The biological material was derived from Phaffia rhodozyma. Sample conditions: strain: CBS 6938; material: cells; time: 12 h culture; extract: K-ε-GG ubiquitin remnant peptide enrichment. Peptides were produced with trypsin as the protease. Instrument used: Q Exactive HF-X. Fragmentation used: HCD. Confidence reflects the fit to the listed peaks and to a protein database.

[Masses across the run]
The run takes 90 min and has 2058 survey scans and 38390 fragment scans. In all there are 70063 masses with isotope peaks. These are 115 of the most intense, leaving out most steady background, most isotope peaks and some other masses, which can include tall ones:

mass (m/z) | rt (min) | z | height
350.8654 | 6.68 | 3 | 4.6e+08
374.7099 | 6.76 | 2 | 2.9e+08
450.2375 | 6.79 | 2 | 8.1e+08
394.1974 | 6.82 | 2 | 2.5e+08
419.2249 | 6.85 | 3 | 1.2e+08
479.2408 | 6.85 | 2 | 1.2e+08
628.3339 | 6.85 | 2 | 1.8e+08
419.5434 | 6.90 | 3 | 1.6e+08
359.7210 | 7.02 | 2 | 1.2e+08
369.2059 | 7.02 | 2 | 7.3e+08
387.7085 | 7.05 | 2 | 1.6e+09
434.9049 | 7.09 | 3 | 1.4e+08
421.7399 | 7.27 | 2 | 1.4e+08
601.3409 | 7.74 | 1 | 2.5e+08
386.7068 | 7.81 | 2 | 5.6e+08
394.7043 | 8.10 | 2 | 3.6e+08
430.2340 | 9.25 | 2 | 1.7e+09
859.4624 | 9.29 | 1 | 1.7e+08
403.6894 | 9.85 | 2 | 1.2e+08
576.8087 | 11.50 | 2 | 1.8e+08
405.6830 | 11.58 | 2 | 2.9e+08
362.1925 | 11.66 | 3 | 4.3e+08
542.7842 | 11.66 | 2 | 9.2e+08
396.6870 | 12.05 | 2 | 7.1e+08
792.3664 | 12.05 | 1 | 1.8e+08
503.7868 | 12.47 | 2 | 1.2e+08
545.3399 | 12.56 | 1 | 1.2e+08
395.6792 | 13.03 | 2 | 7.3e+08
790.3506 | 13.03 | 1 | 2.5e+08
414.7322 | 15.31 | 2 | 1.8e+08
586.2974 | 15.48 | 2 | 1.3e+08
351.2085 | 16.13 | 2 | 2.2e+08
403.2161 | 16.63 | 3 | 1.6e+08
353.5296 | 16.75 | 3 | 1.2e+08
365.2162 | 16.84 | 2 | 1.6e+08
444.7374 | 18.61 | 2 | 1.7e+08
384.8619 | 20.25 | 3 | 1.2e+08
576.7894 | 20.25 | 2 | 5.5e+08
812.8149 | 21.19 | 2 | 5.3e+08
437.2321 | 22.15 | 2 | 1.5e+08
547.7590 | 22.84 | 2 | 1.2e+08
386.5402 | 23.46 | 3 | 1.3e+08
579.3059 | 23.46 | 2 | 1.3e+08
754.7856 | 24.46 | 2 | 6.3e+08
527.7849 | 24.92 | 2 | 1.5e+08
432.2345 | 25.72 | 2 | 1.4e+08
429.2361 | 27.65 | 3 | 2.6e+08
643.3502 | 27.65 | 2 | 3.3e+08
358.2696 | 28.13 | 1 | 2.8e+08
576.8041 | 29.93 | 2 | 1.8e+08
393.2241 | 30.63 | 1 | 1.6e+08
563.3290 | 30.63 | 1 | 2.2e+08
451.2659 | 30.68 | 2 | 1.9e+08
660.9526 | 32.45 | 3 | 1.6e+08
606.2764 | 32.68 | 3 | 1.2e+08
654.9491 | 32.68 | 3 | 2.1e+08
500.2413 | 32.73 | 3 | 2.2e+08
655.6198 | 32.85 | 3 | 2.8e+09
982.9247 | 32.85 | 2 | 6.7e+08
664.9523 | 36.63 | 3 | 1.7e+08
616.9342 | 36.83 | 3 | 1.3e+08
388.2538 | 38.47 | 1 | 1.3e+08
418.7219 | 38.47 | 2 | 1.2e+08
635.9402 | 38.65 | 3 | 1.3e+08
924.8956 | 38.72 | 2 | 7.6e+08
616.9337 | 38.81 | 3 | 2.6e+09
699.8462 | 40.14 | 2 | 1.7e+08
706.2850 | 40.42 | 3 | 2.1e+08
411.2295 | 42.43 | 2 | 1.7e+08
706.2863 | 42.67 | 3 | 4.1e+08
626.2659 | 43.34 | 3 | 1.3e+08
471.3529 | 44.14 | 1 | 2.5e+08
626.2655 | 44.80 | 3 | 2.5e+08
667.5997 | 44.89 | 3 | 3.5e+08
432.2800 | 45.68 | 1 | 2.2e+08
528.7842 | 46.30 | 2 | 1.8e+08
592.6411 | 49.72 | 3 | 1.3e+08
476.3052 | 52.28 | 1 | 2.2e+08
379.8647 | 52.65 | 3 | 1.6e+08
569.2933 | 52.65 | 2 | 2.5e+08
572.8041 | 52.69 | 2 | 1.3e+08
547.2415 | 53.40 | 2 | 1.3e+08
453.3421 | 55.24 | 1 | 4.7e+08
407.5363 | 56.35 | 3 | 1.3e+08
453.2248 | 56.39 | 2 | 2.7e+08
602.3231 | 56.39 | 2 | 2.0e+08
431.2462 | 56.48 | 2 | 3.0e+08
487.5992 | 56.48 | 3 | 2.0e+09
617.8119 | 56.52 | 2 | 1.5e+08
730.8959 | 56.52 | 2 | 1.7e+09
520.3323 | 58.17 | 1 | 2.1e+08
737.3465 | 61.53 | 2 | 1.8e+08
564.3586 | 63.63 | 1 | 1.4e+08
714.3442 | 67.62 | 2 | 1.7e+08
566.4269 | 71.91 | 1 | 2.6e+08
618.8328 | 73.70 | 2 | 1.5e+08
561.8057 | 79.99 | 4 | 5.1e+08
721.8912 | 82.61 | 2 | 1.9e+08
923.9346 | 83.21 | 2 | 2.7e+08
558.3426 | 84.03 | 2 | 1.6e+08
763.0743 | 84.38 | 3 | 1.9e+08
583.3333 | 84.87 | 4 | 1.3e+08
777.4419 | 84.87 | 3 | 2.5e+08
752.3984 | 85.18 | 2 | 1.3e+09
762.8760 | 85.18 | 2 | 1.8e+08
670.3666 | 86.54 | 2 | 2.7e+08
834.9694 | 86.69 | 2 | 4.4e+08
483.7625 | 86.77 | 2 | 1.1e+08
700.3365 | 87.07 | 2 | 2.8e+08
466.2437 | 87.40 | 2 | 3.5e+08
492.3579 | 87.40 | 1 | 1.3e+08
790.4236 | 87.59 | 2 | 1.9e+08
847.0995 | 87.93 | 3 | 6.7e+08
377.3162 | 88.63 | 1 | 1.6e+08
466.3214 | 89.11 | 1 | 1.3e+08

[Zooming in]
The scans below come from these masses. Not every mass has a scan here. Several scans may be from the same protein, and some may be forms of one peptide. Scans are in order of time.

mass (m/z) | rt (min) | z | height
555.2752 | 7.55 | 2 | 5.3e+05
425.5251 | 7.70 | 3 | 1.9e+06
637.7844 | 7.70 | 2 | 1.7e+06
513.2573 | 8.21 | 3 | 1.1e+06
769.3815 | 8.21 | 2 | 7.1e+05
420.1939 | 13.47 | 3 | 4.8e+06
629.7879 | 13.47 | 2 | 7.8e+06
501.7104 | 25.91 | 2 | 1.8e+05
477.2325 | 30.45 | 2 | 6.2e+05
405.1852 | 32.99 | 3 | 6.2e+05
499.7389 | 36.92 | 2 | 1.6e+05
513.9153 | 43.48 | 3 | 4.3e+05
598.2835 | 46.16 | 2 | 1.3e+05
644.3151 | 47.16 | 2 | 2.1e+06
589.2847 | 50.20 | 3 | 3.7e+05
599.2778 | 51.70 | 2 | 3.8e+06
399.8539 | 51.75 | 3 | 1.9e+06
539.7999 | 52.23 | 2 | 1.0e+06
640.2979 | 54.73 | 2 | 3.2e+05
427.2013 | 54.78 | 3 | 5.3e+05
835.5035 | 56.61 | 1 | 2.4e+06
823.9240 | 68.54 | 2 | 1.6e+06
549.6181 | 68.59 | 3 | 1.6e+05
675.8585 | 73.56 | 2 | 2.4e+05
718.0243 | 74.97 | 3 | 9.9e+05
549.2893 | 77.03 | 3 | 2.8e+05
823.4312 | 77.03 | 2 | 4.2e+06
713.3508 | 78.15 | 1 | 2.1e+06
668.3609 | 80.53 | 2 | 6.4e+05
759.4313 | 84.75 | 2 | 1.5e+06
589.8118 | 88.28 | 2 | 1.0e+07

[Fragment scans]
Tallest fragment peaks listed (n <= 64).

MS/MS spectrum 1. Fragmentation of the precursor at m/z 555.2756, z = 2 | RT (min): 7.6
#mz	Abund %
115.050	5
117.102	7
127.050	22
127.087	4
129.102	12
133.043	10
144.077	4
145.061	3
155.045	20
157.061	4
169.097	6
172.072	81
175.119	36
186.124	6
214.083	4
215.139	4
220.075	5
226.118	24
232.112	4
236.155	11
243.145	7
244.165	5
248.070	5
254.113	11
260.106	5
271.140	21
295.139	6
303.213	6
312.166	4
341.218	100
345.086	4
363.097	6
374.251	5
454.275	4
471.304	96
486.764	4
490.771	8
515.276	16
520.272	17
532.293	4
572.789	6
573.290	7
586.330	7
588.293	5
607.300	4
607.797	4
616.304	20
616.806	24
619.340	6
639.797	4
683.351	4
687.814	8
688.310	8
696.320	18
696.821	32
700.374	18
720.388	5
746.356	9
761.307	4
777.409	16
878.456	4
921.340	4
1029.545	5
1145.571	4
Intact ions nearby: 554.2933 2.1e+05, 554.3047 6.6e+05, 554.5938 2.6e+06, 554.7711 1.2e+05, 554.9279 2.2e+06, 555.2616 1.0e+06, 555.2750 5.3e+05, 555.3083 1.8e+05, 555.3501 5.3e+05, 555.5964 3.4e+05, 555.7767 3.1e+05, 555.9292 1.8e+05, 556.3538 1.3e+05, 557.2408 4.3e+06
Ion assignments:
y6	520.272
y7 +V	619.340
y8 +T	720.388
y9 +G	777.409
y10 +T	878.456
b2 +GS	145.061
y1-H2O	129.102
b2-H2O	127.050
b3-H2O	214.083
Ranking:
#1 GSSTGTVGASGTK (0.90)
From: G-protein beta subunit (A0A0F7SIC4, Phaffia rhodozyma)

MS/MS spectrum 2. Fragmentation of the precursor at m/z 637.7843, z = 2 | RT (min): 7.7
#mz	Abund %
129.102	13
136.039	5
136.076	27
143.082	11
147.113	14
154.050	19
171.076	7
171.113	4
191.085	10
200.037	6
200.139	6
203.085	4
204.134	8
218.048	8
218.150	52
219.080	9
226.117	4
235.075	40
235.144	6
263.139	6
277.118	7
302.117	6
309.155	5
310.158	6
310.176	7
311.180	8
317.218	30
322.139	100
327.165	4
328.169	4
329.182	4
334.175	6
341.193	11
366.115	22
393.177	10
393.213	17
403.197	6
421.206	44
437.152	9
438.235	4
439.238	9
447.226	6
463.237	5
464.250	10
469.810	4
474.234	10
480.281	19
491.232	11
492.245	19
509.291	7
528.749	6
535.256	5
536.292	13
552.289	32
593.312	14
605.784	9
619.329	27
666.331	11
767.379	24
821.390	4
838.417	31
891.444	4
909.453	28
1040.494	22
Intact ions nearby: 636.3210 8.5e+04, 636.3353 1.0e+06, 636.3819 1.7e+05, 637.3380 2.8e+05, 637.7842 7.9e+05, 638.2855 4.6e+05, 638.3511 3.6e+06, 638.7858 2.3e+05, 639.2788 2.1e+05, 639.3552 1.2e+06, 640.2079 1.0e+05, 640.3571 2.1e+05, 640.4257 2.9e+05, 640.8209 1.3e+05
Ion assignments:
y1 +K	147.113
y2 +G	204.134
y3 +H	341.193
y5 +PN	552.289
y6 +N	666.331
y7 +T	767.379
y8 +A	838.417
y9 +A	909.453
y10 +M	1040.494
b2 +SM[+15.9949]	235.075
b3 +M	366.115
b4 +A	437.152
y1-H2O	129.102
y8-NH3	821.390
y9-H2O	891.444
b2-CH4SO	171.076
b3-CH4SO	302.117
p-CH4SO(2+)	605.784
Ranking:
#1 SM[+15.9949]MAATNPNHGK (0.95)
From: Tubulin beta chain (A0A0F7SGW2, Phaffia rhodozyma)

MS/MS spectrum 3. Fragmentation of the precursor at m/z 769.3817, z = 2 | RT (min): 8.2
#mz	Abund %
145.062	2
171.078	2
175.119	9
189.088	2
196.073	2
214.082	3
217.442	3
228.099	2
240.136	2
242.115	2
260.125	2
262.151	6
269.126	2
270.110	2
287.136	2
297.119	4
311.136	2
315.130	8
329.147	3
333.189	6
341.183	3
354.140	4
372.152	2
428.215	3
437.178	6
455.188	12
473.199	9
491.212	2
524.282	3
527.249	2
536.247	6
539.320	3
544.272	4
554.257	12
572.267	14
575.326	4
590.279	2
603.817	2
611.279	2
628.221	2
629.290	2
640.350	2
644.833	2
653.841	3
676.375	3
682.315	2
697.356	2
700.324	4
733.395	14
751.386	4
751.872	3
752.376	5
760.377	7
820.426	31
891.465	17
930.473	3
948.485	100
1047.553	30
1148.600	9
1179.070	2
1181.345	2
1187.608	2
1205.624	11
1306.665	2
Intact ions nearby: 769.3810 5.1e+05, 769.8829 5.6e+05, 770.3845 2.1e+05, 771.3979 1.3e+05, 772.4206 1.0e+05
Compared with scan 1, this peptide measures about 428.21 Da heavier. The peaks in common include that scan's b2. Shifted by that mass: scan 1's y6 to 948.485 (y9 here), y7 to 1047.553 (y10 here), y8 to 1148.600 (y11 here), y9 to 1205.624 (y12 here), y10 to 1306.665 (y13 here).
Ion assignments:
y1 +R	175.119
y2 +S	262.151
y3 +A	333.189
y4 +K[+114.0429]	575.326
y5 +T	676.375
y6 +G	733.395
y7 +S	820.426
y8 +A	891.465
y9 +G	948.485
y10 +V	1047.553
y10(2+)	524.282
y11 +T	1148.600
y12 +G	1205.624
y13 +T	1306.665
y13(2+)	653.841
y14(2+) +S	697.356
b2 +GS	145.062
b6	491.212
b7 +V	590.279
y9-H2O	930.473
y12-H2O	1187.608
y13-H2O(2+)	644.833
b3-H2O	214.082
b4-H2O	315.130
b5-H2O	372.152
b6-H2O	473.199
b7-H2O	572.267
b8-H2O	629.290
b9-H2O	700.324
p-H2O(2+)	760.377
int(ST-H2O)	171.078
int(ST)	189.088
int(TGT-H2O)	242.115
int(TGT)	260.125
Ranking:
#1 GSSTGTVGASGTK[+114.0429]ASR (0.99)
From: G-protein beta subunit (A0A0F7SIC4, Phaffia rhodozyma)

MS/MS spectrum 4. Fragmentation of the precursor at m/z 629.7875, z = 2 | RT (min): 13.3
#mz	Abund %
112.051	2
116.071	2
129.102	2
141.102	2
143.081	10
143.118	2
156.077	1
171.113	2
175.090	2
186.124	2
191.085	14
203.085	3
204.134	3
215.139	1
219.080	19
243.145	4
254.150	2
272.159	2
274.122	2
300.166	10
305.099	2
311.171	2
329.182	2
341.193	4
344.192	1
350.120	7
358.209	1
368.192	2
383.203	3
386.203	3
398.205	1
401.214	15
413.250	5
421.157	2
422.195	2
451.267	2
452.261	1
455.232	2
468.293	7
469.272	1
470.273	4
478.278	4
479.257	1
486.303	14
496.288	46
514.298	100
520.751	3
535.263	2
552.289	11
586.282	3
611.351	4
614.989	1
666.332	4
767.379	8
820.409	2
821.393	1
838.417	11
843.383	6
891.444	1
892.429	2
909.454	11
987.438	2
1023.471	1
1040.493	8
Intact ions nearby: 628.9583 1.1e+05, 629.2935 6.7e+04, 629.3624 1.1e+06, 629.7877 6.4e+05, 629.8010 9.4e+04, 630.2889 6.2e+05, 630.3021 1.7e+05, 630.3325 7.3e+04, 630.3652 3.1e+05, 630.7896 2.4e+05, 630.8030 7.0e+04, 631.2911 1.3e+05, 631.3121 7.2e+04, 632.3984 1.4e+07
Against scan 2, the neutral mass is about 15.99 Da lighter. The peaks in common include scan 2's y2, y3, y5, y6, y7, y8, y9 and y10. Moved by the same mass: scan 2's b2 to 219.080, b3 to 350.120, b4 to 421.157.
Ion assignments:
y2 +GK	204.134
y3 +H	341.193
y4 +N	455.232
y5 +P	552.289
y6 +N	666.332
y7 +T	767.379
y8 +A	838.417
y9 +A	909.454
y10 +M	1040.493
y10(2+)	520.751
b2 +SM	219.080
b3 +M	350.120
b4 +A	421.157
y1-H2O	129.102
y2-H2O	186.124
y5-NH3	535.263
y8-H2O	820.409
y8-NH3	821.393
y9-H2O	891.444
y9-NH3	892.429
y10-NH3	1023.471
a2	191.085
int(MAA)	274.122
Ranking:
#1 SMMAATNPNHGK (0.99)
From: Tubulin beta chain (A0A0F7SGW2, Phaffia rhodozyma)

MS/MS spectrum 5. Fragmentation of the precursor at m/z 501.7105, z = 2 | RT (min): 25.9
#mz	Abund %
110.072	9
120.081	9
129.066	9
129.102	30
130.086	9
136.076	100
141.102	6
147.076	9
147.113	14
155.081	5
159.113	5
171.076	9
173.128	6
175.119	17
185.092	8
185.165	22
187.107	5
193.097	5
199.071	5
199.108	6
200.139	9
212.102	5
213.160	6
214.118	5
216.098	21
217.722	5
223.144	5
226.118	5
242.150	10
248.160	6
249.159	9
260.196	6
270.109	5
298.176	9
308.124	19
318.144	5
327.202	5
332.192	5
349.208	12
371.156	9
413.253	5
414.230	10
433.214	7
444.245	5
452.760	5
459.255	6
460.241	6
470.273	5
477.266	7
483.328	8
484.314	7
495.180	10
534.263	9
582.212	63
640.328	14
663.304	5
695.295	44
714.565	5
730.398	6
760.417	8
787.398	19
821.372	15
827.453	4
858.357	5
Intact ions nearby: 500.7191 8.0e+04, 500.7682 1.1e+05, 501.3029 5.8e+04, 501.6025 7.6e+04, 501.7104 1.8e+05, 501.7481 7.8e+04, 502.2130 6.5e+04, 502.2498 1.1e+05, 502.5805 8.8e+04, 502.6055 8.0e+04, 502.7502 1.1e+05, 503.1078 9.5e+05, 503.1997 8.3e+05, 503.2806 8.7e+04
Ion assignments:
y1 +R	175.119
y3 +C[+57.0215]C[+57.0215]	495.180
y4 +S	582.212
y5 +L	695.295
y6 +Y	858.357
b3 +SGY	308.124
immonium Y	136.076
Ranking:
#1 SGYLSC[+57.0215]C[+57.0215]R (0.98)
From: G-protein beta subunit (A0A0F7SIC4, Phaffia rhodozyma)

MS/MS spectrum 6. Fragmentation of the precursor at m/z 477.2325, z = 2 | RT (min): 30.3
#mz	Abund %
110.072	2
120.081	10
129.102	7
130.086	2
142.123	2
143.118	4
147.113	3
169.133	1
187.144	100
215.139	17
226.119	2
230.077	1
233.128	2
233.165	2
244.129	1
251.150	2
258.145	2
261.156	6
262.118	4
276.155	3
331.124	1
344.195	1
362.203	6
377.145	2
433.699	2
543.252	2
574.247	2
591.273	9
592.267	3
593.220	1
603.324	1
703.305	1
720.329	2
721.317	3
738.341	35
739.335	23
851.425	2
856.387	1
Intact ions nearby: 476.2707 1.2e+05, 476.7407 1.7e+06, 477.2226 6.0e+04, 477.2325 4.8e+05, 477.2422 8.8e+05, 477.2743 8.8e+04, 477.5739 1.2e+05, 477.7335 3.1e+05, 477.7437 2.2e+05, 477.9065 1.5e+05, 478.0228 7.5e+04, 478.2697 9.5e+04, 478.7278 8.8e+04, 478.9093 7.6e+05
Ion assignments:
y1 +K	147.113
y2 +E	276.155
y5 +NSD	592.267
y6 +F	739.335
b2 +TL	215.139
b3 +F	362.203
y1-H2O	129.102
y1-NH3	130.086
y2-H2O	258.145
y5-H2O	574.247
y6-H2O	721.317
b3-H2O	344.195
a2	187.144
int(FN)	262.118
immonium F	120.081
Ranking:
#1 TLFNSDEK (0.95)
From: Uncharacterized conserved protein, contains RWD domain (A0A0F7STA8, Phaffia rhodozyma)

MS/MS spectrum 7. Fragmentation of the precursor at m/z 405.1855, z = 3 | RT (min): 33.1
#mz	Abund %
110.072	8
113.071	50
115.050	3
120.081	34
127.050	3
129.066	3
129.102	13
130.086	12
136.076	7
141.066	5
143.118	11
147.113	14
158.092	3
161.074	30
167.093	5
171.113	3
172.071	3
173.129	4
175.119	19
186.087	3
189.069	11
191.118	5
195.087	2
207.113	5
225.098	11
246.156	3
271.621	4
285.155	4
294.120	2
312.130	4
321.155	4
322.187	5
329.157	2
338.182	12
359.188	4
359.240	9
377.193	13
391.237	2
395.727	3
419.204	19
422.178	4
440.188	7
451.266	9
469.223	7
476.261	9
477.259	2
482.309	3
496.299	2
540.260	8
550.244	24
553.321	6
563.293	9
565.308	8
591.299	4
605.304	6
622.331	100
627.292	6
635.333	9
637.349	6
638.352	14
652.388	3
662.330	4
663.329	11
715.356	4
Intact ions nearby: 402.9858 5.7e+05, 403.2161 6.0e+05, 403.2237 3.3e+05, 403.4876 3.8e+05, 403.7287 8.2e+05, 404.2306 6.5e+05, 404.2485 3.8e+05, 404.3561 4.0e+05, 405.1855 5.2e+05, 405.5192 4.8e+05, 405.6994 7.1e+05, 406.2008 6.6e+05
Ion assignments:
y1 +R	175.119
y2 +F	322.187
y3 +M[+15.9949]	469.223
y4 +A	540.260
y5 +S	627.292
b2 +SH	225.098
b3 +S	312.130
b4 +Q	440.188
y1-NH3	158.092
y4-CH4SO	476.261
y5-CH4SO	563.293
b3-H2O	294.120
b4-H2O	422.178
immonium H	110.072
immonium F	120.081
Ranking:
#1 SHSQFSAM[+15.9949]FR (0.99)
From: Tubulin beta chain (A0A0F7SGW2, Phaffia rhodozyma)

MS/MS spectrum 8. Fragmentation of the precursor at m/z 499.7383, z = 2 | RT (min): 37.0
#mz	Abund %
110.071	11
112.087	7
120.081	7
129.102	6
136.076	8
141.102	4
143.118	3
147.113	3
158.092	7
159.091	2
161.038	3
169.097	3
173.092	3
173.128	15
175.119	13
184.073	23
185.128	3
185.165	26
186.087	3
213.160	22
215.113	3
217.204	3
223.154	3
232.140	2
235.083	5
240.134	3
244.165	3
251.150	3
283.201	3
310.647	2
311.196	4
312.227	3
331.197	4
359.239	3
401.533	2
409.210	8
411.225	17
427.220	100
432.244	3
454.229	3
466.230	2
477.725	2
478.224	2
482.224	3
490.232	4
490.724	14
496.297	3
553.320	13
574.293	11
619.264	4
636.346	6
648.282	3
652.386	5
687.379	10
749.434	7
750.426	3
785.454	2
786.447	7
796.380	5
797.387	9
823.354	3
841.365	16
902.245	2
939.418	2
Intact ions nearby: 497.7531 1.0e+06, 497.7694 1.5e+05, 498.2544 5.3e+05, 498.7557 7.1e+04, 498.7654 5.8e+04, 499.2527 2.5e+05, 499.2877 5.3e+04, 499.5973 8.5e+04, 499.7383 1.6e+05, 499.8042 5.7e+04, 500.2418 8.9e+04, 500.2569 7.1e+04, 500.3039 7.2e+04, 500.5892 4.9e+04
Ion assignments: no ion series assigned
Ranking: not identified

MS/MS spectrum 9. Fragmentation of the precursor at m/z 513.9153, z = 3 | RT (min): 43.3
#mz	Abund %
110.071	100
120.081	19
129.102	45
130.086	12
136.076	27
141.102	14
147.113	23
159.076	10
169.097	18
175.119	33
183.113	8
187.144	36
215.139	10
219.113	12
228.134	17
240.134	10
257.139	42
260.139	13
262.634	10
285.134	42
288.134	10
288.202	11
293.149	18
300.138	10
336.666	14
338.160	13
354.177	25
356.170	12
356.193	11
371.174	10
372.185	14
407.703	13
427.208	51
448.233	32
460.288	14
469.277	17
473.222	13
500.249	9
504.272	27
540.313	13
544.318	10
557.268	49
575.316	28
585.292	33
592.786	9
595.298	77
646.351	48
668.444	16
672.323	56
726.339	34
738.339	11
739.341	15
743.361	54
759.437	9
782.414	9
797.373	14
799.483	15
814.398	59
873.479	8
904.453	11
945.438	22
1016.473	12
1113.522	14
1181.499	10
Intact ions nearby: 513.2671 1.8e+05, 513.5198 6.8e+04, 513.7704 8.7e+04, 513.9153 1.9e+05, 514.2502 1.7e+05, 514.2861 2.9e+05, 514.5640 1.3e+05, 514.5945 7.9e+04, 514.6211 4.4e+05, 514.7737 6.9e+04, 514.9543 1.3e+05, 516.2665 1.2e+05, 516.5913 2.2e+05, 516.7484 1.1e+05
Ion assignments:
y1 +R	175.119
y2 +L	288.202
y3 +C[+57.0215]	448.233
y4 +H	585.292
y4(2+)	293.149
y5 +S	672.323
y5(2+)	336.666
y6 +A	743.361
y6(2+)	372.185
y7 +A	814.398
y7(2+)	407.703
y8 +M	945.438
y8(2+)	473.222
y9 +A	1016.473
y10 +P	1113.522
y10(2+)	557.268
y11(2+) +A	592.786
b2 +HF	285.134
b3 +A	356.170
b4 +A	427.208
b5(2+) +P	262.634
b6 +A	595.298
b7 +M	726.339
b8 +A	797.373
b3-H2O	338.160
a2	257.139
int(AP-CO)	141.102
int(AS)	159.076
int(AP)	169.097
int(FA)	219.113
int(AAP)	240.134
int(PAM)	300.138
int(APAM)	371.174
immonium H	110.071
immonium F	120.081
Ranking:
#1 HFAAPAMAASHC[+57.0215]LR (0.99)
From: 6-phosphogluconate dehydrogenase, decarboxylating (A0A0F7SKV2, Phaffia rhodozyma)

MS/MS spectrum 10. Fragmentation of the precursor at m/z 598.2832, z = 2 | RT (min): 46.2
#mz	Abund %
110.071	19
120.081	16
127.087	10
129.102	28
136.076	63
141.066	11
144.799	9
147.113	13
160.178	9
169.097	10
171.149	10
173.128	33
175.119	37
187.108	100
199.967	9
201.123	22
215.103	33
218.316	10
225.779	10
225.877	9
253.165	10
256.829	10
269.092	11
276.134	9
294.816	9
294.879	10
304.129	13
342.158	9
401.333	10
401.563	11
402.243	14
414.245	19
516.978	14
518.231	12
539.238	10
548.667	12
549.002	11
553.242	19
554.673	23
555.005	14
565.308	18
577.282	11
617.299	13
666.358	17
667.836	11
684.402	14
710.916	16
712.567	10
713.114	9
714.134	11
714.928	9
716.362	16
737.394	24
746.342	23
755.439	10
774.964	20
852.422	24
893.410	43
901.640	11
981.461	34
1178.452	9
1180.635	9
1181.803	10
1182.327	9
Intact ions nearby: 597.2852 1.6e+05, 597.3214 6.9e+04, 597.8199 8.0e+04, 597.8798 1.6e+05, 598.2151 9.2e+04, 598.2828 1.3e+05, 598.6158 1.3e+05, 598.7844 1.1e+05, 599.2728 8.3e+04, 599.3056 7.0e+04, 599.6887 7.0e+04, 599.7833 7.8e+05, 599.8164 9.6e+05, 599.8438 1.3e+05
Ion assignments:
y1 +R	175.119
y3 +NI	402.243
y4 +Y	565.308
y5 +T	666.358
y6 +A	737.394
y7 +D	852.422
y8 +E	981.461
b2 +DV	215.103
a2	187.108
immonium Y	136.076
Ranking:
#1 DVEDATYNIR (0.99)
From: Tubulin beta chain (A0A0F7SGW2, Phaffia rhodozyma)

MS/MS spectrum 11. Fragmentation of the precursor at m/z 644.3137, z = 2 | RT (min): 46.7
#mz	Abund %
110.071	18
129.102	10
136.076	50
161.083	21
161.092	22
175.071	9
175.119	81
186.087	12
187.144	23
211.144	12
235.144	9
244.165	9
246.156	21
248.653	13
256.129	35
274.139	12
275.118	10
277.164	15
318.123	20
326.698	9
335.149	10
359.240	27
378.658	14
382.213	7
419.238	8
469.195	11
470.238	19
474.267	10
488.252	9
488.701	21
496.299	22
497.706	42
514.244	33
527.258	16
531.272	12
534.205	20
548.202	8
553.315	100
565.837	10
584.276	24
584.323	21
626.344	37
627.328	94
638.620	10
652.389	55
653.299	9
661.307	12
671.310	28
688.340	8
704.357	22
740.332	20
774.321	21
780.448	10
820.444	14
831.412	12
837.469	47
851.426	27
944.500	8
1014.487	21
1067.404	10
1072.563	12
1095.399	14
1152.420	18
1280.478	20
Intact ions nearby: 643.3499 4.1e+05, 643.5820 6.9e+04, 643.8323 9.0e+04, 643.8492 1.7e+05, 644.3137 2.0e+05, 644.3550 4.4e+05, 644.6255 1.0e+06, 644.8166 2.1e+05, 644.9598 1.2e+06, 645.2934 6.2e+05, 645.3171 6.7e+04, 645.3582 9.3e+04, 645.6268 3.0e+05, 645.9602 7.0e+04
Ion assignments:
y5	474.267
y7 +TE	704.357
y8 +F	851.426
y9 +Y	1014.487
b2 +SS	175.071
b3 +V	274.139
b5 +YF	584.276
y1-H2O	129.102
b3-H2O	256.129
immonium Y	136.076
Ranking:
#1 SSVYFTEAAANK (0.90)
From: Tubulin beta chain (A0A0F7SGW2, Phaffia rhodozyma)

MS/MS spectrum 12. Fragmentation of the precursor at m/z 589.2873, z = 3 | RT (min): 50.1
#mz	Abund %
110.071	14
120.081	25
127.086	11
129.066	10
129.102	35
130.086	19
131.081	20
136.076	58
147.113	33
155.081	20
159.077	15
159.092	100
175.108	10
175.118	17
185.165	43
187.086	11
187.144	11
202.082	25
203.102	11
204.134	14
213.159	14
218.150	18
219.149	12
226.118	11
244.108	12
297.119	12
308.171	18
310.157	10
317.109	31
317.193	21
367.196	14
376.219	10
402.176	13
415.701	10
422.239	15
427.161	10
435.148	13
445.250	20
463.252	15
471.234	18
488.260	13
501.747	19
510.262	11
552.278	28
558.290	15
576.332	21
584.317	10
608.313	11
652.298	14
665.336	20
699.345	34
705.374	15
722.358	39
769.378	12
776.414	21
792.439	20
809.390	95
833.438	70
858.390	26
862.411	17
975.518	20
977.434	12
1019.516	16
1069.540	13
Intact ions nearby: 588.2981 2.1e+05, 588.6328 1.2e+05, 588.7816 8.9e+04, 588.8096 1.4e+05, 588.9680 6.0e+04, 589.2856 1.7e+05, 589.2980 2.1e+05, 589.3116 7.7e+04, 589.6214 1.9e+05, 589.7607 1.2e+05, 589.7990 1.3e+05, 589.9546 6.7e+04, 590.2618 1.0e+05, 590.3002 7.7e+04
Ion assignments:
y1 +R	175.118
y3 +AA	317.193
y4 +Q	445.250
y5 +Y	608.313
y6 +G	665.336
y7 +G	722.358
y8 +S	809.390
b3 +GIH	308.171
b4 +Y	471.234
b5 +I	584.317
b8 +GC[+57.0215]G	858.390
b13-H2O(2+)	652.298
int(SGG)	202.082
immonium H	110.071
immonium Y	136.076
Ranking:
#1 GIHYIGC[+57.0215]GVSGGYQAAR (0.99)
From: 6-phosphogluconate dehydrogenase, decarboxylating (A0A0F7SKV2, Phaffia rhodozyma)
Another precursor seems to contribute: SAWGAELSTQK, 2+, precursor 589.30. Ions: y1 147.113, b2 159.077, y3 376.219, b4 402.176, y4 463.252, y5 576.332, y6 705.374, y7 776.414, y8 833.438, y9 1019.516

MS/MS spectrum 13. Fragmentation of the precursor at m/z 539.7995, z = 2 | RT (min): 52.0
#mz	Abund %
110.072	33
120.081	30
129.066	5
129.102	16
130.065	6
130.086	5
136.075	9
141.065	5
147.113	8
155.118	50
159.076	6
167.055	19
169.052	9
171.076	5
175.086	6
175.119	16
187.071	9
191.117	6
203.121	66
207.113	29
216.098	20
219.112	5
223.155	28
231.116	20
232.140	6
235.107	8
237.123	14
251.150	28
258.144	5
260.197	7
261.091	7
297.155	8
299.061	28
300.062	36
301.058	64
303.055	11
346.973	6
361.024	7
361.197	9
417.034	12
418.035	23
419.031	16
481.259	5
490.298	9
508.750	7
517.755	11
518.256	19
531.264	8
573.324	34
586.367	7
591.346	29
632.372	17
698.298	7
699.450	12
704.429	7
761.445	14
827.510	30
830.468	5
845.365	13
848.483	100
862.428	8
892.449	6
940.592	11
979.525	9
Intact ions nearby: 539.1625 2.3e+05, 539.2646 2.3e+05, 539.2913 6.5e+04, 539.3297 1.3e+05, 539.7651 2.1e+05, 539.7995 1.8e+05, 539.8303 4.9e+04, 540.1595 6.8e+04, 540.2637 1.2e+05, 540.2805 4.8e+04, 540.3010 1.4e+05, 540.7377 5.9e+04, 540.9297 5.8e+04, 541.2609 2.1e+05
Ion assignments:
y1 +R	175.119
y4 +TTL	490.298
y5 +T	591.346
y6 +I	704.429
y7 +G	761.445
y8 +S	848.483
y9 +M	979.525
b2 +VM	231.116
y8-H2O	830.468
y9-H2O(2+)	481.259
a2	203.121
int(SGI)	258.144
Ranking:
#1 VMSGITTTLR (0.99)
From: Tubulin beta chain (A0A0F7SGW2, Phaffia rhodozyma)

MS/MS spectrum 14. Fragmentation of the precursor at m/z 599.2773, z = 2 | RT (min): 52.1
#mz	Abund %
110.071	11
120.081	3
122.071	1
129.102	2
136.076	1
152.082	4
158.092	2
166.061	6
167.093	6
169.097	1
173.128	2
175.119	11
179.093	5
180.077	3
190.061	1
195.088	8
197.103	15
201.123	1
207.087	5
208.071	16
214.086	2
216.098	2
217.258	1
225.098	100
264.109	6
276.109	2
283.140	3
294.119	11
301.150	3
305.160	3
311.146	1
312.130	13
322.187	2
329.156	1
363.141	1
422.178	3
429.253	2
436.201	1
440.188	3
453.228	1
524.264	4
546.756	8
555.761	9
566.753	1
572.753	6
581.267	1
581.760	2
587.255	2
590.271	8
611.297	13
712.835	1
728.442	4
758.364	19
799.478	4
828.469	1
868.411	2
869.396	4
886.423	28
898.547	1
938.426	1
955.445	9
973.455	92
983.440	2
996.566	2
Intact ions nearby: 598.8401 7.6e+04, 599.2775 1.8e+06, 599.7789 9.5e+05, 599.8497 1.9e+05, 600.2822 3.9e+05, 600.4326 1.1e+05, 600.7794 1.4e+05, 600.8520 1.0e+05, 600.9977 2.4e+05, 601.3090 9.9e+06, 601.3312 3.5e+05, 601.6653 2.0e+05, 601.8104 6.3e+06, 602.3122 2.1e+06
Against scan 7, the neutral mass is about 15.99 Da lighter. Shared peaks include that scan's b2, b3, b4, y1 and y2. Shifted by that mass: scan 7's y3 to 453.228, y4 to 524.264, y5 to 611.297.
Ion assignments:
y1 +R	175.119
y2 +F	322.187
y3 +M	453.228
y4 +A	524.264
y5 +S	611.297
y6 +F	758.364
y7 +Q	886.423
y8 +S	973.455
y9(2+) +H	555.761
b2 +SH	225.098
b3 +S	312.130
b4 +Q	440.188
b5 +F	587.255
y1-NH3	158.092
y2-NH3	305.160
y3-NH3	436.201
y7-H2O	868.411
y7-NH3	869.396
y8-H2O	955.445
y9-H2O(2+)	546.756
b2-H2O	207.087
b3-H2O	294.119
b4-H2O	422.178
a2	197.103
p-H2O(2+)	590.271
int(SQ)	216.098
immonium H	110.071
immonium F	120.081
Ranking:
#1 SHSQFSAMFR (0.99)
From: Tubulin beta chain (A0A0F7SGW2, Phaffia rhodozyma)

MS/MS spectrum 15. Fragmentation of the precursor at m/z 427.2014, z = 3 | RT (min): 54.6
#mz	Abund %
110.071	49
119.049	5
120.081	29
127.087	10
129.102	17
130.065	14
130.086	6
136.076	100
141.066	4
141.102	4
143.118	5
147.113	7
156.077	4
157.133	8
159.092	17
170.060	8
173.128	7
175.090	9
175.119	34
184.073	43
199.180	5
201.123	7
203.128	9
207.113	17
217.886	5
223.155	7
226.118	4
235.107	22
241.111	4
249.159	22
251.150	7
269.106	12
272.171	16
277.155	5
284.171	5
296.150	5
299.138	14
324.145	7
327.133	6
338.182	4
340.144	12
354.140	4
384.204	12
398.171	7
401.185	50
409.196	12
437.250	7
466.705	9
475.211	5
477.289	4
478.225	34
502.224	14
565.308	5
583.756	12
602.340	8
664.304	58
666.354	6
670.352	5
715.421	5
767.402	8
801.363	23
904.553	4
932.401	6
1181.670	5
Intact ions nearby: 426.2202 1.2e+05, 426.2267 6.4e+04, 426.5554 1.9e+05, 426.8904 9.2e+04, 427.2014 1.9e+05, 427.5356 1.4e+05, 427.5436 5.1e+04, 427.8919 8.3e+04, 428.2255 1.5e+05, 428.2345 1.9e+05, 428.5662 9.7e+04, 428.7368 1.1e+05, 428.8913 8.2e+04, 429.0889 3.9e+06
Ion assignments:
y1 +R	175.119
y4 +STD	478.225
y5 +W	664.304
y6 +H	801.363
y6(2+)	401.185
y7 +M	932.401
y7(2+)	466.705
y8(2+) +A	502.224
y9(2+) +Y	583.756
b2 +IY	277.155
y5-NH3(2+)	324.145
a2	249.159
int(YA-CO)	207.113
int(YA)	235.107
int(MH-CO)	241.111
int(MH)	269.106
int(AMH)	340.144
immonium H	110.071
immonium Y	136.076
immonium W	159.092
Ranking:
#1 IYAMHWSTDR (0.99)
From: G-protein beta subunit (A0A0F7SIC4, Phaffia rhodozyma)

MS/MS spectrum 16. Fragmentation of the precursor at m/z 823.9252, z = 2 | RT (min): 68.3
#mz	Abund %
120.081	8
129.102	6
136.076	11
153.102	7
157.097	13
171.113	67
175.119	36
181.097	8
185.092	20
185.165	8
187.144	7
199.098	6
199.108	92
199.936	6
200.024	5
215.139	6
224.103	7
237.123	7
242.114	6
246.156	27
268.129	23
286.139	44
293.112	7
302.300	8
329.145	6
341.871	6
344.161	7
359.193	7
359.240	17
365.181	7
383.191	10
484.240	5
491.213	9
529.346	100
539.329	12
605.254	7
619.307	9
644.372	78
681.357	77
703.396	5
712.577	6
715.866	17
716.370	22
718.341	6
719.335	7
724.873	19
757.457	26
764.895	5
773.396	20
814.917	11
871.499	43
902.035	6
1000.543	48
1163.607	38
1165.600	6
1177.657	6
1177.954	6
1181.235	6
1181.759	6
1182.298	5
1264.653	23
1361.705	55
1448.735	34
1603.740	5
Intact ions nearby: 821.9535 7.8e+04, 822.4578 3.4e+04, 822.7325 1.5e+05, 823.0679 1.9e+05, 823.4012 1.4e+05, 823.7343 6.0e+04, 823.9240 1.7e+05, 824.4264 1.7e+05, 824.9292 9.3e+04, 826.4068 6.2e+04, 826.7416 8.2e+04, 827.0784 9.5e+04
Ion assignments:
y1 +R	175.119
y2 +A	246.156
y3 +I	359.240
y5 +GI	529.346
y6 +N[+0.9840]	644.372
y7 +L	757.457
y8 +N	871.499
y9 +E	1000.543
y10 +Y	1163.607
y11 +T	1264.653
y12 +P	1361.705
y12(2+)	681.357
y13 +S	1448.735
y13(2+)	724.873
y14(2+) +P	773.396
b2 +TP	199.108
b3 +S	286.139
b4 +P	383.191
b5 +T	484.240
y13-H2O(2+)	715.866
b2-H2O	181.097
b3-H2O	268.129
b4-H2O	365.181
a2	171.113
p-H2O(2+)	814.917
int(PS-CO)	157.097
int(PS)	185.092
int(YE)	293.112
int(PTYE)	491.213
int(PTYEN)	605.254
int(PTYENL)	718.341
immonium Y	136.076
y13-H2O(2+) isotope	716.370
Ranking:
#1 TPSPTYENLN[+0.9840]GIIAR (0.99)
From: Tubulin beta chain (A0A0F7SGW2, Phaffia rhodozyma)

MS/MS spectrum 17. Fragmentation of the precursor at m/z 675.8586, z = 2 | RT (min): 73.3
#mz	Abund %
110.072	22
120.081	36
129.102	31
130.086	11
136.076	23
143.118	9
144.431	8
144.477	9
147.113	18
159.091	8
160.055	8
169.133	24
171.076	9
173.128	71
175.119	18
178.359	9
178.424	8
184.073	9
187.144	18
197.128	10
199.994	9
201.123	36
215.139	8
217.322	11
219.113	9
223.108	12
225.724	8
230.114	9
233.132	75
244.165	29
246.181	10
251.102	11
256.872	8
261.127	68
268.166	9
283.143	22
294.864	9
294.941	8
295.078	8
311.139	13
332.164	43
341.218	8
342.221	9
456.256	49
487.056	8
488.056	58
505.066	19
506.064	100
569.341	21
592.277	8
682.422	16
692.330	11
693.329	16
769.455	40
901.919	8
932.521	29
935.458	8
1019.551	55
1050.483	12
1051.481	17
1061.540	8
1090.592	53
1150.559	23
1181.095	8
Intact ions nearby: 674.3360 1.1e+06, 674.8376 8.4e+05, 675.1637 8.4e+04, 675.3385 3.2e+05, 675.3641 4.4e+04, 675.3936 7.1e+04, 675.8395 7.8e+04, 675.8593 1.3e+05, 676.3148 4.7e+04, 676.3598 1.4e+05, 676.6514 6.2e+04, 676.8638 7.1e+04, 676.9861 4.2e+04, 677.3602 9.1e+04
Ion assignments:
y1 +R	175.119
y4 +PSP	456.256
y5 +L	569.341
y6 +I	682.422
y7 +S	769.455
y8 +Y	932.521
y9 +S	1019.551
y10 +A	1090.592
b2 +M[+15.9949]L	261.127
b3 +A	332.164
b2-CH4SO	197.128
b3-CH4SO	268.166
b10-H2O	1061.540
a2	233.132
immonium Y	136.076
Ranking:
#1 M[+15.9949]LASYSILPSPR (0.99)
From: Tubulin beta chain (A0A0F7SGW2, Phaffia rhodozyma)

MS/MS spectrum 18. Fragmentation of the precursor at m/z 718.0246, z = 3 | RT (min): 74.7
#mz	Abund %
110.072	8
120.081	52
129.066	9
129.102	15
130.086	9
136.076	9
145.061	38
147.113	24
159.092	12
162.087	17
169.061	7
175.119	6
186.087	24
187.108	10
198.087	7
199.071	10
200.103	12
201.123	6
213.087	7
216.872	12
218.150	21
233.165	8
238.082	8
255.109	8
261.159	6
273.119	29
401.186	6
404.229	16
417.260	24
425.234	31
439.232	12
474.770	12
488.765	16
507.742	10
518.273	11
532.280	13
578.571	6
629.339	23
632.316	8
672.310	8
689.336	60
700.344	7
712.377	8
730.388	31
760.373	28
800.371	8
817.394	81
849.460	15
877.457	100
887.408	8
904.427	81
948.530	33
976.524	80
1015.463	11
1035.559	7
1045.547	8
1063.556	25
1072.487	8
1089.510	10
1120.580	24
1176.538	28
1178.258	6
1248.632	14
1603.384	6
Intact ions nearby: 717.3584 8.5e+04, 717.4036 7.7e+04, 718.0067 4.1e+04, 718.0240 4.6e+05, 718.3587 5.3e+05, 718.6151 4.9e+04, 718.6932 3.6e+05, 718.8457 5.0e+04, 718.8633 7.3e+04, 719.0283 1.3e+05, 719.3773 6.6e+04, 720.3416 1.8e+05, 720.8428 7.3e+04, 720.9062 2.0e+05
Ion assignments:
y1 +K	147.113
y2 +A	218.150
y3 +W	404.229
y4 +N	518.273
y5 +N	632.316
y6 +G	689.336
y7 +A	760.373
y8 +G	817.394
y9 +S	904.427
y11 +GQ	1089.510
y12 +S	1176.538
b2 +LF	261.159
b3 +R	417.260
b5 +PD	629.339
b6 +T	730.388
b7 +F	877.457
b7(2+)	439.232
b8 +V	976.524
b8(2+)	488.765
b9 +S	1063.556
b9(2+)	532.280
b10 +G	1120.580
b11 +Q	1248.632
y1-H2O	129.102
y1-NH3	130.086
y2-NH3	201.123
y6-NH3	672.310
y8-NH3	800.371
y9-NH3	887.408
y10-NH3	1015.463
y10-H2O(2+)	507.742
y11-NH3	1072.487
b6-H2O	712.377
b9-H2O	1045.547
a2	233.165
a7	849.460
a8	948.530
a9	1035.559
int(GA)	129.066
int(SG)	145.061
int(GQ)	186.087
int(VS)	187.108
int(PD)	213.087
int(SGQ-H2O)	255.109
int(SGQ)	273.119
immonium F	120.081
immonium W	159.092
Ranking:
#1 LFRPDTFVSGQSGAGNNWAK (0.99)
From: Tubulin beta chain (A0A0F7SGW2, Phaffia rhodozyma)

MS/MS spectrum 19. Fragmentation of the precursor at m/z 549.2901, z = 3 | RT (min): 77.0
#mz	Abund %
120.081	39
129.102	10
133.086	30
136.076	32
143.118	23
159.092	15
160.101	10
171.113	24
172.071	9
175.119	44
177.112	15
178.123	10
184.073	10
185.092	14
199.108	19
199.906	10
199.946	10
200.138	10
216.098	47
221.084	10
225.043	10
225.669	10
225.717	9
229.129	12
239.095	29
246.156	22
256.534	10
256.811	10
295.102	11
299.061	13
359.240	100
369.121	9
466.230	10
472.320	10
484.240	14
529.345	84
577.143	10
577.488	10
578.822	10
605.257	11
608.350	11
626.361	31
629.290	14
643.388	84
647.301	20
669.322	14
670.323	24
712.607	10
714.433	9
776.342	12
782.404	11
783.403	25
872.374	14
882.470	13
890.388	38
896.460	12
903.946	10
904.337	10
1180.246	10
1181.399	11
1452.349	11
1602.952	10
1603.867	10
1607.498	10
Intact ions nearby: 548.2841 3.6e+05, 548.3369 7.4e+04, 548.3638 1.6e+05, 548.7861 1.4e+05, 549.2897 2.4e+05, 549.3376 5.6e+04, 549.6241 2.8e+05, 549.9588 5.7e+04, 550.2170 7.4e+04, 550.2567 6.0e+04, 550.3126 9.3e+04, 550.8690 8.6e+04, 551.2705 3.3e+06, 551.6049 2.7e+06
Against scan 16, the neutral mass is about 0.99 Da lighter. Shared peaks include scan 16's b2, b5, y1, y2, y3 and y5. Shifted by that mass: that scan's y6 to 643.388.
Ion assignments:
y1 +R	175.119
y2 +A	246.156
y3 +I	359.240
y4 +I	472.320
y5 +G	529.345
y6 +N	643.388
b2 +TP	199.108
b5 +SPT	484.240
b6 +Y	647.301
b7 +E	776.342
b8 +N	890.388
y2-NH3	229.129
y6-NH3	626.361
b5-H2O	466.230
b6-H2O	629.290
b8-H2O	872.374
a2	171.113
int(NG)	172.071
int(PS)	185.092
int(PTYEN)	605.257
immonium Y	136.076
Ranking:
#1 TPSPTYENLNGIIAR (0.99)
From: Tubulin beta chain (A0A0F7SGW2, Phaffia rhodozyma)

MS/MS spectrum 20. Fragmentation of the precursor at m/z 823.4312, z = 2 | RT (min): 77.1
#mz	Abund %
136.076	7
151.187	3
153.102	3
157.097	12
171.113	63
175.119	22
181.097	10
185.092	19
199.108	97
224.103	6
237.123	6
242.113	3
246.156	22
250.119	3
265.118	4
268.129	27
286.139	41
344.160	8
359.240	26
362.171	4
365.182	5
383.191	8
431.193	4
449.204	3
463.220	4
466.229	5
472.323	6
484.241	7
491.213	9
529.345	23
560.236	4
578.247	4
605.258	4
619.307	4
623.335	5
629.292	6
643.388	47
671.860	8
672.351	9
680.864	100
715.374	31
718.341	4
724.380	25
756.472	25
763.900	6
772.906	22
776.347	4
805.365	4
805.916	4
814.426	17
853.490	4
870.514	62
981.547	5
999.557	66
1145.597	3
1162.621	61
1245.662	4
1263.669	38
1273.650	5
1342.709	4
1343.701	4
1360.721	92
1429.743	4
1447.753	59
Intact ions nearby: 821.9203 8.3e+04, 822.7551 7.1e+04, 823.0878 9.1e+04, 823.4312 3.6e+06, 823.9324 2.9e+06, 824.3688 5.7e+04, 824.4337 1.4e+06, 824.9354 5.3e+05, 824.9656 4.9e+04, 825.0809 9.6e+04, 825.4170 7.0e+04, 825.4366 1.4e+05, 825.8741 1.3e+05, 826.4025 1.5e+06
Same neutral mass as scan 19, in a different charge state and at about the same time. The peaks in common include that scan's b5, b7, y1, y2, y3, y4, y5 and y6.
Ion assignments:
y1 +R	175.119
y2 +A	246.156
y3 +I	359.240
y4 +I	472.323
y5 +G	529.345
y6 +N	643.388
y7 +L	756.472
y8 +N	870.514
y9 +E	999.557
y10 +Y	1162.621
y11 +T	1263.669
y12 +P	1360.721
y12(2+)	680.864
y13 +S	1447.753
y13(2+)	724.380
y14(2+) +P	772.906
b2 +TP	199.108
b3 +S	286.139
b4 +P	383.191
b5 +T	484.241
b7 +YE	776.347
y8-NH3	853.490
y9-H2O	981.547
y10-NH3	1145.597
y11-H2O	1245.662
y11-H2O(2+)	623.335
y12-H2O	1342.709
y12-NH3	1343.701
y12-H2O(2+)	671.860
y12-NH3(2+)	672.351
y13-H2O	1429.743
y13-H2O(2+)	715.374
y14-H2O(2+)	763.900
b2-H2O	181.097
b3-H2O	268.129
b4-H2O	365.182
b5-H2O	466.229
b6-H2O	629.292
a2	171.113
p-H2O(2+)	814.426
int(PS-CO)	157.097
int(PS)	185.092
int(TY-CO)	237.123
int(TY)	265.118
int(PTY-H2O)	344.160
int(PTY)	362.171
int(SPTY)	449.204
int(PTYE)	491.213
int(PTYEN)	605.258
int(PTYENL)	718.341
immonium Y	136.076
Ranking:
#1 TPSPTYENLNGIIAR (0.99)
From: Tubulin beta chain (A0A0F7SGW2, Phaffia rhodozyma)

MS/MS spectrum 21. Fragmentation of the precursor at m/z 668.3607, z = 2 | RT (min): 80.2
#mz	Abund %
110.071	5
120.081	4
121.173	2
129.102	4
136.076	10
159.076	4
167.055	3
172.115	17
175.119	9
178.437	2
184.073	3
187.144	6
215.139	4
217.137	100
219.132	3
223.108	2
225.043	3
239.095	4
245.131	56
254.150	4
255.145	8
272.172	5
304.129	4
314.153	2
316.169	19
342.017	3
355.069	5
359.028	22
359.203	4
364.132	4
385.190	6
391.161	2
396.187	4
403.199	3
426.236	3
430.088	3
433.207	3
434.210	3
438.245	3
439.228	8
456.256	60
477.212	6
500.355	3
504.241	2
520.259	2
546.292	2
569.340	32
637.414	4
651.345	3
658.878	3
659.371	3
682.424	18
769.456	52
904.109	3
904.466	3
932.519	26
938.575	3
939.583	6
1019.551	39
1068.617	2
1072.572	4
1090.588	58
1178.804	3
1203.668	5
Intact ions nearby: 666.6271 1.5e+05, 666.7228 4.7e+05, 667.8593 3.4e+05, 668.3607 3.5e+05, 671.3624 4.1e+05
Ion assignments:
y1 +R	175.119
y2 +P	272.172
y3 +S	359.203
y4 +P	456.256
y5 +L	569.340
y6 +I	682.424
y7 +S	769.456
y8 +Y	932.519
y9 +S	1019.551
y10 +A	1090.588
y11 +L	1203.668
b2 +ML	245.131
b3 +A	316.169
b4 +S	403.199
y2-NH3	255.145
y4-H2O	438.245
y4-NH3	439.228
y10-H2O	1072.572
b4-H2O	385.190
a2	217.137
int(AS)	159.076
immonium Y	136.076
Ranking:
#1 MLASYSILPSPR at M+1 (0.99)
From: Tubulin beta chain (A0A0F7SGW2, Phaffia rhodozyma)

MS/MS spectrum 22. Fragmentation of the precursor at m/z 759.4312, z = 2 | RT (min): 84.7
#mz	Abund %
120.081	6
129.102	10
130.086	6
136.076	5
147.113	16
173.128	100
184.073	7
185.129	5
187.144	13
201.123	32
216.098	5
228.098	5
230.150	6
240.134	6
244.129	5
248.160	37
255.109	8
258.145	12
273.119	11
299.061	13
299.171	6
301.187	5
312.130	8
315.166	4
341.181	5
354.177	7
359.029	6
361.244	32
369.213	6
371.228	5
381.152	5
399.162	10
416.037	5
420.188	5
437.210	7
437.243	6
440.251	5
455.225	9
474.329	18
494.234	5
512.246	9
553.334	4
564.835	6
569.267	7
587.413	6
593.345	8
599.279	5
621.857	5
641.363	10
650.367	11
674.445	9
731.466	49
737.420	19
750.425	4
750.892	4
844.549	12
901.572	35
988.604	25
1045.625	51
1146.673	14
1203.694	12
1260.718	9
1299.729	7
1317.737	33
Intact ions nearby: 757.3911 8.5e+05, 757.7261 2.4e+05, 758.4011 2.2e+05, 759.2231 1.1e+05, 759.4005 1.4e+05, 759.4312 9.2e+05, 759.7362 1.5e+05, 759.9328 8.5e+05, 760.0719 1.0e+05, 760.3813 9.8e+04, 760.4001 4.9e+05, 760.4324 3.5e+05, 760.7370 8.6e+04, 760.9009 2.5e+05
Ion assignments:
y1 +K	147.113
y2 +T	248.160
y3 +L	361.244
y4 +L	474.329
y5 +L	587.413
y6 +S	674.445
y7 +G	731.466
y8 +L	844.549
y9 +G	901.572
y10 +S	988.604
y11 +G	1045.625
y12 +T	1146.673
y13 +G	1203.694
y14 +G	1260.718
y15 +G	1317.737
b2 +SL	201.123
b3 +G	258.145
b4 +G	315.166
y1-H2O	129.102
y1-NH3	130.086
y12-H2O(2+)	564.835
y13-H2O(2+)	593.345
y14-H2O(2+)	621.857
y15-H2O	1299.729
y15-H2O(2+)	650.367
b3-H2O	240.134
b5-H2O	354.177
b6-H2O	455.225
b7-H2O	512.246
b8-H2O	599.279
a2	173.128
a3	230.150
p-H2O(2+)	750.425
int(GGT)	216.098
int(GGGT)	273.119
int(LGSL)	371.228
Ranking:
#1 SLGGGTGSGLGSLLLTK (0.99)
From: Tubulin beta chain (A0A0F7SGW2, Phaffia rhodozyma)

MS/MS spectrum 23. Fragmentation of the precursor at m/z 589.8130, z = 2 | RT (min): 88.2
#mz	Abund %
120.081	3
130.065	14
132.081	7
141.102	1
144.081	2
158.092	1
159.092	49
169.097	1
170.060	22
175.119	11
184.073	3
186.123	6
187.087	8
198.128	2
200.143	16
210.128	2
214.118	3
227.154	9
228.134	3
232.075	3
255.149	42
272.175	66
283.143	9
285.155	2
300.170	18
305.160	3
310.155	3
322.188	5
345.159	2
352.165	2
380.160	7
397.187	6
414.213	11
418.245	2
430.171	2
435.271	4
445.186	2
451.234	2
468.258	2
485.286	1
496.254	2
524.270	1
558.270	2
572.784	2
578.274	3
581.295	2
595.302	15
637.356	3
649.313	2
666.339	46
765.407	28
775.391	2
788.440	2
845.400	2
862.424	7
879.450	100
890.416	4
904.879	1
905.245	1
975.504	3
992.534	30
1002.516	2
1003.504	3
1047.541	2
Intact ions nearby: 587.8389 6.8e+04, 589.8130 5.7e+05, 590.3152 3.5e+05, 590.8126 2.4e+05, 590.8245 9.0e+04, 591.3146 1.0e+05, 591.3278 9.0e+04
Ion assignments:
y1 +R	175.119
y2 +F	322.188
y3 +I	435.271
y4 +C[+57.0215]	595.302
y5 +A	666.339
y6 +V	765.407
y7 +N	879.450
y8 +L	992.534
b2 +WL	300.170
b3 +N	414.213
y1-NH3	158.092
y2-NH3	305.160
y3-NH3	418.245
y4-NH3	578.274
y5-NH3	649.313
y7-NH3	862.424
y8-NH3	975.504
b3-NH3	397.187
b4-NH3	496.254
a2	272.175
p-NH3(2+)	581.295
int(NV-CO)	186.123
int(NV)	214.118
int(LN)	228.134
int(AC[+57.0215])	232.075
int(NVA)	285.155
int(AC[+57.0215]I)	345.159
int(NVAC[+57.0215])	445.186
immonium F	120.081
immonium W	159.092
Ranking:
#1 WLNVAC[+57.0215]IFR (0.99)
From: Tubulin beta chain (A0A0F7SGW2, Phaffia rhodozyma)

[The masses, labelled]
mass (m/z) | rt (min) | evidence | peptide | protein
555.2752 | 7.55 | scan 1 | GSSTGTVGASGTK | G-protein beta subunit (A0A0F7SIC4)
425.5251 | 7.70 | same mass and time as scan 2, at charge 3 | SM[+15.9949]MAATNPNHGK | Tubulin beta chain (A0A0F7SGW2)
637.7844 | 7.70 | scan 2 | SM[+15.9949]MAATNPNHGK | Tubulin beta chain (A0A0F7SGW2)
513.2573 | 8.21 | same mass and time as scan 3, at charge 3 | GSSTGTVGASGTK[+114.0429]ASR | G-protein beta subunit (A0A0F7SIC4)
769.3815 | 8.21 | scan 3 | GSSTGTVGASGTK[+114.0429]ASR | G-protein beta subunit (A0A0F7SIC4)
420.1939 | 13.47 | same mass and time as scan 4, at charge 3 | SMMAATNPNHGK | Tubulin beta chain (A0A0F7SGW2)
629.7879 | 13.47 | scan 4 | SMMAATNPNHGK | Tubulin beta chain (A0A0F7SGW2)
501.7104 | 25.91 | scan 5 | SGYLSC[+57.0215]C[+57.0215]R | G-protein beta subunit (A0A0F7SIC4)
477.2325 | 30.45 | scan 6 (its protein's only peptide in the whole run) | TLFNSDEK | Uncharacterized conserved protein, contains RWD domain (A0A0F7STA8) (rests on one peptide)
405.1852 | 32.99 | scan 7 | SHSQFSAM[+15.9949]FR | Tubulin beta chain (A0A0F7SGW2)
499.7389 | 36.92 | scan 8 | unassigned | -
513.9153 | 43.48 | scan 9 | HFAAPAMAASHC[+57.0215]LR | 6-phosphogluconate dehydrogenase, decarboxylating (A0A0F7SKV2)
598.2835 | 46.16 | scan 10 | DVEDATYNIR | Tubulin beta chain (A0A0F7SGW2)
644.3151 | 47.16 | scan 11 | SSVYFTEAAANK | Tubulin beta chain (A0A0F7SGW2)
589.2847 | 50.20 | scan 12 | GIHYIGC[+57.0215]GVSGGYQAAR | 6-phosphogluconate dehydrogenase, decarboxylating (A0A0F7SKV2)
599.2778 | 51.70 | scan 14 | SHSQFSAMFR | Tubulin beta chain (A0A0F7SGW2)
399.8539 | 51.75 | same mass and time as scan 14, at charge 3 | SHSQFSAMFR | Tubulin beta chain (A0A0F7SGW2)
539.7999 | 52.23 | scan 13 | VMSGITTTLR | Tubulin beta chain (A0A0F7SGW2)
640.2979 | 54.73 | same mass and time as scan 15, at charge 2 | IYAMHWSTDR | G-protein beta subunit (A0A0F7SIC4)
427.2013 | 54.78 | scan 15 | IYAMHWSTDR | G-protein beta subunit (A0A0F7SIC4)
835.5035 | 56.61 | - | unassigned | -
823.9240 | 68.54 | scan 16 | TPSPTYENLN[+0.9840]GIIAR | Tubulin beta chain (A0A0F7SGW2)
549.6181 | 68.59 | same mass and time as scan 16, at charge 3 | TPSPTYENLN[+0.9840]GIIAR | Tubulin beta chain (A0A0F7SGW2)
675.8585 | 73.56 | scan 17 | M[+15.9949]LASYSILPSPR | Tubulin beta chain (A0A0F7SGW2)
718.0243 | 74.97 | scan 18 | LFRPDTFVSGQSGAGNNWAK | Tubulin beta chain (A0A0F7SGW2)
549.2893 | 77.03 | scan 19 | TPSPTYENLNGIIAR | Tubulin beta chain (A0A0F7SGW2)
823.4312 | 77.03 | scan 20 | TPSPTYENLNGIIAR | Tubulin beta chain (A0A0F7SGW2)
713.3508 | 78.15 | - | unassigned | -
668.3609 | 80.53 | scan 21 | MLASYSILPSPR at M+1 | Tubulin beta chain (A0A0F7SGW2)
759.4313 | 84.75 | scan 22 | SLGGGTGSGLGSLLLTK | Tubulin beta chain (A0A0F7SGW2)
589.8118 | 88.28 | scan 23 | WLNVAC[+57.0215]IFR | Tubulin beta chain (A0A0F7SGW2)

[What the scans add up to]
- Scans 1, 3, 5 and 15: 4 peptides of G-protein beta subunit (A0A0F7SIC4, Phaffia rhodozyma). These scans cover residues 112-121, 182-197 and 203-210 of its 400 residues.
- Scans 2, 4, 7, 10, 11, 13, 14, 16, 17, 18, 19, 20, 21, 22 and 23: 10 peptides of Tubulin beta chain (A0A0F7SGW2, Phaffia rhodozyma). These scans cover residues 37-48, 74-93, 128-144, 153-164, 207-231, 288-308, 316-325 and 372-381 of its 443 residues.
- Scans 9 and 12: 2 peptides of 6-phosphogluconate dehydrogenase, decarboxylating (A0A0F7SKV2, Phaffia rhodozyma). These scans cover residues 138-154 and 304-317 of its 510 residues.